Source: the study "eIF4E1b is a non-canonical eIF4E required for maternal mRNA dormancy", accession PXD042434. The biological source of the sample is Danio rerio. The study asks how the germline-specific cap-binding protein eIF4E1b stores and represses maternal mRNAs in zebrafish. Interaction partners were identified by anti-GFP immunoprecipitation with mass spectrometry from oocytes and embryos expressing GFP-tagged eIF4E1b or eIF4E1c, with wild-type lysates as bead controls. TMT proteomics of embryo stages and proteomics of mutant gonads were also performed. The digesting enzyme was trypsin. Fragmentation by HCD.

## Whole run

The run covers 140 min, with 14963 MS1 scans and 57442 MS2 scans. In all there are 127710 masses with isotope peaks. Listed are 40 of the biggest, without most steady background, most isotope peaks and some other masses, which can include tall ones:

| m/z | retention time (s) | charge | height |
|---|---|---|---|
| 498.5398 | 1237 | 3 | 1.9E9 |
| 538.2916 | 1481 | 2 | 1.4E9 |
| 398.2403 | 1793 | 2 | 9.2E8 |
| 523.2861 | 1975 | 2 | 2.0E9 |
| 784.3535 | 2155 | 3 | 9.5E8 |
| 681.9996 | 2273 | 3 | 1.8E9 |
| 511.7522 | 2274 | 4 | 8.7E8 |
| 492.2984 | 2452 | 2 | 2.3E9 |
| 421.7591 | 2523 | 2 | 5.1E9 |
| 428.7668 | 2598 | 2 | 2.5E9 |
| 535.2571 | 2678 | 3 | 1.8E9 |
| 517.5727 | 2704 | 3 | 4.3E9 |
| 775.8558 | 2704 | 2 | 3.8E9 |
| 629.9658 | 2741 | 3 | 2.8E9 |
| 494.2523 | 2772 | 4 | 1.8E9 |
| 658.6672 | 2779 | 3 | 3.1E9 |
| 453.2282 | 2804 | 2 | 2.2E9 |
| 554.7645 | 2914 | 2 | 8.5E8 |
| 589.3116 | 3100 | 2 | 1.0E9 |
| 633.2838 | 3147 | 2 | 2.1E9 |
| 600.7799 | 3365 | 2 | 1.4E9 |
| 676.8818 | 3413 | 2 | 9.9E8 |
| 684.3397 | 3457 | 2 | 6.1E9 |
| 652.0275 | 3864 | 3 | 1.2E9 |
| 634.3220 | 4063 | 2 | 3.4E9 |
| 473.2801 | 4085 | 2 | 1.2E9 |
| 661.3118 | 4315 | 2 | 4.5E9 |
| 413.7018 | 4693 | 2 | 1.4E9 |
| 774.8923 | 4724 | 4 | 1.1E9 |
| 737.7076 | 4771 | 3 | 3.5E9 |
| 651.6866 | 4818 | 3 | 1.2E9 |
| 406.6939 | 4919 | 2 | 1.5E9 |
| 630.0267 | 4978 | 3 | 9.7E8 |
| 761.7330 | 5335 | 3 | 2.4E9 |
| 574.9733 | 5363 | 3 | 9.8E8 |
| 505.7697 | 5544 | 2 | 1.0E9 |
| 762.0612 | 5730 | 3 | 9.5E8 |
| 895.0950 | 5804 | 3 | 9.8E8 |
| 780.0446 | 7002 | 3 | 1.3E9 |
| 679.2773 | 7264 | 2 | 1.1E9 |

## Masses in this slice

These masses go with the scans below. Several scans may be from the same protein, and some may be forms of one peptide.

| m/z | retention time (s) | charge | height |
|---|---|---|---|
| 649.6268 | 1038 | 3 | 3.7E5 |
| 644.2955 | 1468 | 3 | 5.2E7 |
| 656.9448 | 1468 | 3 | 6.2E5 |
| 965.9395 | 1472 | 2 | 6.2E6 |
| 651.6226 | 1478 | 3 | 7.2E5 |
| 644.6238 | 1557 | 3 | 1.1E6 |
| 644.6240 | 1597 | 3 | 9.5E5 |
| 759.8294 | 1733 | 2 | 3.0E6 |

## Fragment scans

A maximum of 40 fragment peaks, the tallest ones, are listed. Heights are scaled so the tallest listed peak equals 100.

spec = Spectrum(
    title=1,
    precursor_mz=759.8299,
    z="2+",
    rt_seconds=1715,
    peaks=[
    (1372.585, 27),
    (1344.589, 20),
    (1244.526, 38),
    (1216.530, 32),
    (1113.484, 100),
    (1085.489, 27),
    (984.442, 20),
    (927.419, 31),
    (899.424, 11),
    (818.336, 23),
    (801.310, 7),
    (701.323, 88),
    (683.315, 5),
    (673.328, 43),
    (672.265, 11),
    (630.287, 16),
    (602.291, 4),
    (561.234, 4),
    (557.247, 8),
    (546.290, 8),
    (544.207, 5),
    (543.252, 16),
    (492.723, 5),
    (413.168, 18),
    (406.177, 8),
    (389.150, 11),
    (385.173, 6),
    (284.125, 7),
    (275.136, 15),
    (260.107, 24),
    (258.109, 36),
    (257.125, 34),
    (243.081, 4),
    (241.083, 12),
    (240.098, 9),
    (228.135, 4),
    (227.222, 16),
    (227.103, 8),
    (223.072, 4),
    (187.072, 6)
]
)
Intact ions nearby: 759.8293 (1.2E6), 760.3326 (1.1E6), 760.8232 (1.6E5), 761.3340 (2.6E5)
First choice: REGAESAPEGEMQQ (0.99)
Protein: Y-box-binding protein 1 (ybx1, B5DE31)
Annotation:
1113.484 b11
701.323 b7
673.328 a7
1244.526 b12
258.109 y2-NH3
257.125 y2-H2O
1216.530 a12
927.419 b9
1372.585 b13
1085.489 a11
260.107 MQ internal
818.336 y7
1344.589 a13
984.442 b10
413.168 PEGE internal
543.252 b5
630.287 b6
275.136 y2
389.150 y3-NH3
899.424 a9
672.265 PEGEMQ internal
406.177 y3
227.103 PE internal
557.247 b11^2+
801.310 y7-NH3
284.125 PEG internal
385.173 ESAP internal
187.072 EG internal
683.315 b7-H2O
544.207 PEGEM internal
492.723 b10^2+
602.291 a6

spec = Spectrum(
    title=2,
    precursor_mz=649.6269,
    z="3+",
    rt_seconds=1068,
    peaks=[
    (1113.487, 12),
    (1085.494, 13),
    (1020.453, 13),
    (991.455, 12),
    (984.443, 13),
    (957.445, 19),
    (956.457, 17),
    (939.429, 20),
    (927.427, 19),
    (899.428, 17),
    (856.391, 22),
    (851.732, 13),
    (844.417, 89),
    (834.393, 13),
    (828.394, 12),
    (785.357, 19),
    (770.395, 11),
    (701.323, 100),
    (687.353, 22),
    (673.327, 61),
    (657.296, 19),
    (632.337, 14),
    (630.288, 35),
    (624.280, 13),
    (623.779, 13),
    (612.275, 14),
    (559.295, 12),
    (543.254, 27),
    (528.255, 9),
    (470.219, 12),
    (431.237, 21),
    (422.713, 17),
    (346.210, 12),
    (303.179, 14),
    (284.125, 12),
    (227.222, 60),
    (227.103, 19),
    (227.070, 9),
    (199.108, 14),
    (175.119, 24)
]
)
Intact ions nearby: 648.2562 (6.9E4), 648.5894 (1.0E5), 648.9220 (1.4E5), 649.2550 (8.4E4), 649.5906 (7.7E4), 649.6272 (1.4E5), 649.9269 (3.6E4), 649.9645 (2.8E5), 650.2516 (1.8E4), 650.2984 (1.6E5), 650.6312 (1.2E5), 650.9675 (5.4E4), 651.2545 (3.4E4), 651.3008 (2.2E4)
Compared with scan 1, this peptide measures about 428.21 Da heavier. Shared peaks include scan 1's b5, b6, b7, b9, b10 and b11. Moved by the same mass: that scan's y3 to 834.393 (y6 here).
First choice: REGAESAPEGEM(+15.99)QQQQR (0.99)
Protein: Y-box-binding protein 1 (ybx1, B5DE31)
Annotation:
701.323 b7
673.327 a7
630.288 b6
543.254 b5
175.119 y1
687.353 y5
431.237 y3
927.427 b9
899.428 a9
956.457 y8-CH4SO
303.179 y2
612.275 b6-H2O
984.443 b10
1085.494 a11
1020.453 y8
624.280 y10^2+ 13C
623.779 y10^2+
834.393 y6
559.295 y4
1113.487 b11
284.125 PEG internal
770.395 y6-CH4SO

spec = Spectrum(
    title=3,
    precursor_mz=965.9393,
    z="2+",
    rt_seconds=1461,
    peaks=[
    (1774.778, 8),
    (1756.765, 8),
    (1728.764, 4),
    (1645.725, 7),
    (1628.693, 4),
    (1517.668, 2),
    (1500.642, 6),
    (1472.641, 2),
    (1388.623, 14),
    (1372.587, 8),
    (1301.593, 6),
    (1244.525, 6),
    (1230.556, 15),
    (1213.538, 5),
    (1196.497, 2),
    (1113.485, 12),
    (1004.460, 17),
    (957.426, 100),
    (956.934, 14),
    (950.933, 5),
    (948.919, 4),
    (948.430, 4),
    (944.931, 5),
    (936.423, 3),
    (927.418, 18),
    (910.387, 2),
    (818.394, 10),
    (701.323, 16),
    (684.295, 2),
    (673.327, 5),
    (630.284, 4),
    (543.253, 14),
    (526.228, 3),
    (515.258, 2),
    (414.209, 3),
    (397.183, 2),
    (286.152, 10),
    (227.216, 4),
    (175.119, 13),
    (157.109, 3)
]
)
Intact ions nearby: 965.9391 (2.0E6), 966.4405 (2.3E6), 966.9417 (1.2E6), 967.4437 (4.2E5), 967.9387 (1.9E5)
Relative to scan 2, the neutral mass is about 15.99 Da lighter. Shared peaks include scan 2's b5, b6, b7, b9, b11 and y1. Shifted by that mass: that scan's y6 to 818.394, y8 to 1004.460.
First choice: REGAESAPEGEMQQQQR (0.99)
Protein: Y-box-binding protein 1 (ybx1, B5DE31)
Annotation:
957.426 parent-NH3^2+
927.418 b9
1004.460 y8
701.323 b7
1230.556 y10
1388.623 y12
543.253 b5
956.934 parent-H2O^2+
175.119 y1
1113.485 b11
818.394 y6
286.152 b2
1372.587 b13
1774.778 y16
1756.765 b16
1645.725 y15
1244.525 b12
1500.642 b14
1301.593 y11
1213.538 y10-NH3
673.327 a7
630.284 b6
1728.764 a16
1628.693 b15
157.109 y1-H2O
526.228 b5-NH3
414.209 b4
397.183 b4-NH3
515.258 a5
1517.668 y13
910.387 b9-NH3
684.295 b7-NH3
1472.641 a14

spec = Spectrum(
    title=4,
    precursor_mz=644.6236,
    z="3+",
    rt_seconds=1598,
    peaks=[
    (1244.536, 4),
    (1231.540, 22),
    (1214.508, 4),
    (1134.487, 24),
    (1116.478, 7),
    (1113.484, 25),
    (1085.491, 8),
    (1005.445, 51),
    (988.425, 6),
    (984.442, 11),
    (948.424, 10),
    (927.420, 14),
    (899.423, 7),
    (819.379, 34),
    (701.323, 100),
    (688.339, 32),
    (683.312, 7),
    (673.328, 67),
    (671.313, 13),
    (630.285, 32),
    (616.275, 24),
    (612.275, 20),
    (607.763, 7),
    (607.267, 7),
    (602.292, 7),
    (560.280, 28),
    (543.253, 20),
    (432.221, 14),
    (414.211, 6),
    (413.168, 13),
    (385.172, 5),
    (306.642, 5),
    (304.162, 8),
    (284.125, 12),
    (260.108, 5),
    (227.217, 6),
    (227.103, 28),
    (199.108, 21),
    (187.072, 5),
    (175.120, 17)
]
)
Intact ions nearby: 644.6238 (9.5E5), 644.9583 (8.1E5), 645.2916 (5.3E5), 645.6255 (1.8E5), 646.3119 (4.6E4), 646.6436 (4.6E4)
Compared with scan 3, this peptide measures about 0.98 Da heavier. Shared peaks include scan 3's b4, b5, b6, b7, b9, b11, b12 and y1. Shifted by that mass: that scan's y6 to 819.379, y8 to 1005.445, y10 to 1231.540.
First choice: REGAESAPEGEMQQQQ(+0.98)R (0.90) or REGAESAPEGEMQQQ(+0.98)QR (0.05)
Too few site-determining ions to place the modification firmly.
Protein: Y-box-binding protein 1 (ybx1, B5DE31)
Annotation, assuming the first:
701.323 b7
673.328 a7
1005.445 y8
819.379 y6
630.285 b6
688.339 y5
560.280 y4
227.103 PE internal
1113.484 b11
616.275 y10^2+
1134.487 y9
1231.540 y10
199.108 PE-CO internal
543.253 b5
612.275 b6-H2O
175.120 y1
927.420 b9
432.221 y3
671.313 y5-NH3
413.168 PEGE internal
284.125 PEG internal
984.442 b10
948.424 y7
304.162 y2
1085.491 a11
607.763 y10-NH3^2+
683.312 b7-H2O
899.423 a9
1116.478 y9-H2O
602.292 a6
607.267 y10-H2O^2+
988.425 y8-NH3
414.211 b4
306.642 b6-H2O^2+
385.172 ESAP internal
260.108 MQ internal
187.072 EG internal
1214.508 y10-NH3
1244.536 b12

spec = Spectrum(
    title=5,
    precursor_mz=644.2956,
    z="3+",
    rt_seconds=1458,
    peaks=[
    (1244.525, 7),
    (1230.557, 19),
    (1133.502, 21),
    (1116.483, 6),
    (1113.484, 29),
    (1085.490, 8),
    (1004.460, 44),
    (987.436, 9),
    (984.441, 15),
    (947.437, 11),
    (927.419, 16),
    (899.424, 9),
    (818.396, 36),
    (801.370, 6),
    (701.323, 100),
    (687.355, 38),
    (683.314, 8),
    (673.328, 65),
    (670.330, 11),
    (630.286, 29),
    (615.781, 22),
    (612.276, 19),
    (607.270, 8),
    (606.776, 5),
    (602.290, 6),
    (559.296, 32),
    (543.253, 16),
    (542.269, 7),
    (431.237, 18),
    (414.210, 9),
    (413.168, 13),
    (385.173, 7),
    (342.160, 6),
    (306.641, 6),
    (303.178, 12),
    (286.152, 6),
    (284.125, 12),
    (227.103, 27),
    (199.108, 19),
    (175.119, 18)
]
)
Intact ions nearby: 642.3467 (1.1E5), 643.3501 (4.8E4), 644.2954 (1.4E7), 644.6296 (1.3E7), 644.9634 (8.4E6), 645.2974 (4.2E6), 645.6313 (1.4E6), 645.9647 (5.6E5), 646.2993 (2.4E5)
Same neutral mass as scan 3, in a different charge state and at about the same time. The peaks in common include scan 3's b7, b9, b11, b12, y1, y6, y8 and y10.
First choice: REGAESAPEGEMQQQQR (0.99)
Protein: Y-box-binding protein 1 (ybx1, B5DE31)
Annotation:
701.323 b7
673.328 a7
1004.460 y8
687.355 y5
818.396 y6
559.296 y4
1113.484 b11
630.286 b6
227.103 PE internal
615.781 y10^2+
1133.502 y9
1230.557 y10
612.276 b6-H2O
199.108 PE-CO internal
175.119 y1
431.237 y3
927.419 b9
543.253 b5
984.441 b10
413.168 PEGE internal
284.125 PEG internal
303.178 y2
947.437 y7
670.330 y5-NH3
987.436 y8-NH3
899.424 a9
414.210 b4
607.270 y10-NH3^2+
1085.490 a11
683.314 b7-H2O
385.173 ESAP internal
542.269 y4-NH3
1244.525 b12
1116.483 y9-NH3
602.290 a6
286.152 b2
306.641 b6-H2O^2+
801.370 y6-NH3
342.160 b7-H2O^2+
606.776 y10-H2O^2+

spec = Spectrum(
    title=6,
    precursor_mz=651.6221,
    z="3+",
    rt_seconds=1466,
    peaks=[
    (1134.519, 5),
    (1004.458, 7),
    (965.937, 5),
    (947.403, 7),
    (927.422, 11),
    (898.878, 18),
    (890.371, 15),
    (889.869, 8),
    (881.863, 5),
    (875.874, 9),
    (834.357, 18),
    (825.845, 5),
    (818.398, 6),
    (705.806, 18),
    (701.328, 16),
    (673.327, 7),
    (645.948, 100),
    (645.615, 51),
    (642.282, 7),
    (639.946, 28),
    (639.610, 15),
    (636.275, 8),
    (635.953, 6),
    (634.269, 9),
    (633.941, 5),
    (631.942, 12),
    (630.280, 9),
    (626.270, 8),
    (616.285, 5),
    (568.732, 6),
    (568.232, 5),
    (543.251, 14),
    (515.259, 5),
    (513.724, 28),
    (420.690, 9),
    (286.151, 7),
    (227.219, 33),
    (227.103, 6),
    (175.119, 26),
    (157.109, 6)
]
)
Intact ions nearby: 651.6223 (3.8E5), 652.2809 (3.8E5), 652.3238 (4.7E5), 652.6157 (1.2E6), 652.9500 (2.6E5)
Against scan 5, this peptide measures about 21.98 Da heavier. The peaks in common include scan 5's b2, b5, b6, b7, b9, y1 and y6.
First choice: REGAESAPEGEMQQQQR with a sodium ion in place of a proton (+21.982 Da) (unlocalised) (0.90)
Protein: Y-box-binding protein 1 (ybx1, B5DE31)
Annotation:
645.948 parent-NH3^3+
645.615 parent-H2O^3+
513.724 y8^2+
175.119 y1
898.878 y16^2+
705.806 y12^2+
834.357 y15^2+
701.328 b7
890.371 y16-NH3^2+
543.251 b5
927.422 b9
630.280 b6
889.869 b16^2+
286.151 b2
673.327 a7
818.398 y6
157.109 y1-H2O
568.732 b11^2+ 13C
227.103 PE internal
515.259 a5
568.232 b11^2+
825.845 b15^2+

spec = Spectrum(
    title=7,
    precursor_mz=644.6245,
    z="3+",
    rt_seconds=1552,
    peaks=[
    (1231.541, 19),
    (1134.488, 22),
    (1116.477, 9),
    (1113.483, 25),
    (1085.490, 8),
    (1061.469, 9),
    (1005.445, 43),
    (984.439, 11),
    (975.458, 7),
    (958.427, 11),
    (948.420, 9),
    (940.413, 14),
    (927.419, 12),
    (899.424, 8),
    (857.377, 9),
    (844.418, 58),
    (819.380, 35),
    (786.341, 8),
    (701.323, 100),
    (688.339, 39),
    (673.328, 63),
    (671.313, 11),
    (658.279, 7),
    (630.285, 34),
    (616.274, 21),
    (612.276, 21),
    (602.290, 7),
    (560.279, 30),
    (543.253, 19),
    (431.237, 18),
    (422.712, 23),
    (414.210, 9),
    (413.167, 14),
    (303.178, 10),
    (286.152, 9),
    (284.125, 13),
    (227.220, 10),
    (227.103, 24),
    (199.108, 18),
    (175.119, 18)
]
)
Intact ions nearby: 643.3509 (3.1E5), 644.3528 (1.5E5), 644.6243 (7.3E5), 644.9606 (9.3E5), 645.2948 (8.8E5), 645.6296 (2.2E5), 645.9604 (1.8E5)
Same precursor as scan 4. A modification may sit on another residue here, which would move the fragments between the two sites. Recurring here: scan 4's y4, y5, y6, y7, y8, y9, y10 and y10^2+.
First choice: REGAESAPEGEMQQ(+0.98)QQR (0.90) or REGAESAPEGEMQQQ(+0.98)QR (0.05)
Too few site-determining ions to place the modification firmly.
Protein: Y-box-binding protein 1 (ybx1, B5DE31)
Annotation, assuming the first:
701.323 b7
673.328 a7
1005.445 y8
688.339 y5
819.380 y6
630.285 b6
560.279 y4
1113.483 b11
227.103 PE internal
1134.488 y9
612.276 b6-H2O
616.274 y10^2+
543.253 b5
1231.541 y10
175.119 y1
199.108 PE-CO internal
431.237 y3
413.167 PEGE internal
284.125 PEG internal
927.419 b9
984.439 b10
671.313 y5-NH3
303.178 y2
286.152 b2
948.420 y7
414.210 b4
1116.477 y9-H2O
1085.490 a11
786.341 y14-H2O^2+
899.424 a9
602.290 a6

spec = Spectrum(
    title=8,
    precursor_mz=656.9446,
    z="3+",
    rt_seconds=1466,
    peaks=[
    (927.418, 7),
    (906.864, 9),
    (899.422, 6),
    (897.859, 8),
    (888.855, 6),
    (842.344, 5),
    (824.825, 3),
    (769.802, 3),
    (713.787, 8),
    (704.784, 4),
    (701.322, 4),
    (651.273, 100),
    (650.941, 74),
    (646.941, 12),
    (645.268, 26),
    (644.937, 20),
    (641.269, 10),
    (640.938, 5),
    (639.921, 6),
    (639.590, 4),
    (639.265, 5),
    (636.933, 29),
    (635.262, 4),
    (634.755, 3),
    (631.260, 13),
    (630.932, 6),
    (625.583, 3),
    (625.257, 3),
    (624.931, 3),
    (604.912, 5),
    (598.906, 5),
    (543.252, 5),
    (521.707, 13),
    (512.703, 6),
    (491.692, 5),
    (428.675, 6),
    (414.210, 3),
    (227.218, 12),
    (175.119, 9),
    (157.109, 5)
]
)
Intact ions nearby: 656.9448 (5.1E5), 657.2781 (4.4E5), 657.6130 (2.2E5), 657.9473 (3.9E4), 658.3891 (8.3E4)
Relative to scan 5, this peptide measures about 37.95 Da heavier. Shared peaks include scan 5's b4, b5, b7, b9 and y1. Shifted by that mass, divided by the ion's charge: scan 5's y10^2+ to 634.755.
First choice: REGAESAPEGEMQQQQR + a calcium ion in place of two protons (+37.947 Da) (site open) (0.90)
Protein: Y-box-binding protein 1 (ybx1, B5DE31)
Annotation:
651.273 parent-NH3^3+
650.941 parent-H2O^3+
521.707 y8^2+
175.119 y1
906.864 y16^2+
897.859 b16^2+
713.787 y12^2+
927.418 b9
512.703 y8-H2O^2+
888.855 b16-H2O^2+
899.422 a9
543.252 b5
842.344 y15^2+
157.109 y1-H2O
604.912 y16^3+
704.784 y12-H2O^2+
701.322 b7
635.262 y10^2+ 13C
634.755 y10^2+
824.825 b15-H2O^2+
414.210 b4
769.802 b14^2+

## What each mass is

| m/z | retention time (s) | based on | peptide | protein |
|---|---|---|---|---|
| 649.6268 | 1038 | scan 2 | REGAESAPEGEM(+15.99)QQQQR | ybx1 |
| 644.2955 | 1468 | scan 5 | REGAESAPEGEMQQQQR | ybx1 |
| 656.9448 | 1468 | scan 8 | REGAESAPEGEMQQQQR with a calcium ion in place of two protons (+37.947 Da) (unlocalised) | ybx1 |
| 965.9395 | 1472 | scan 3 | REGAESAPEGEMQQQQR | ybx1 |
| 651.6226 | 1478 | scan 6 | REGAESAPEGEMQQQQR + a sodium ion in place of a proton (+21.982 Da) (site open) | ybx1 |
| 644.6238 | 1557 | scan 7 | REGAESAPEGEMQQ(+0.98)QQR (site uncertain) | ybx1 |
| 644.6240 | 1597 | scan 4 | REGAESAPEGEMQQQQ(+0.98)R (site uncertain) | ybx1 |
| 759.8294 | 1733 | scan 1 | REGAESAPEGEMQQ | ybx1 |

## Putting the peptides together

- Scans 1, 2, 3, 4, 5, 6, 7 and 8: 2 peptides of Y-box-binding protein 1 (ybx1, B5DE31). These scans cover residues 154-170 of its 310 residues.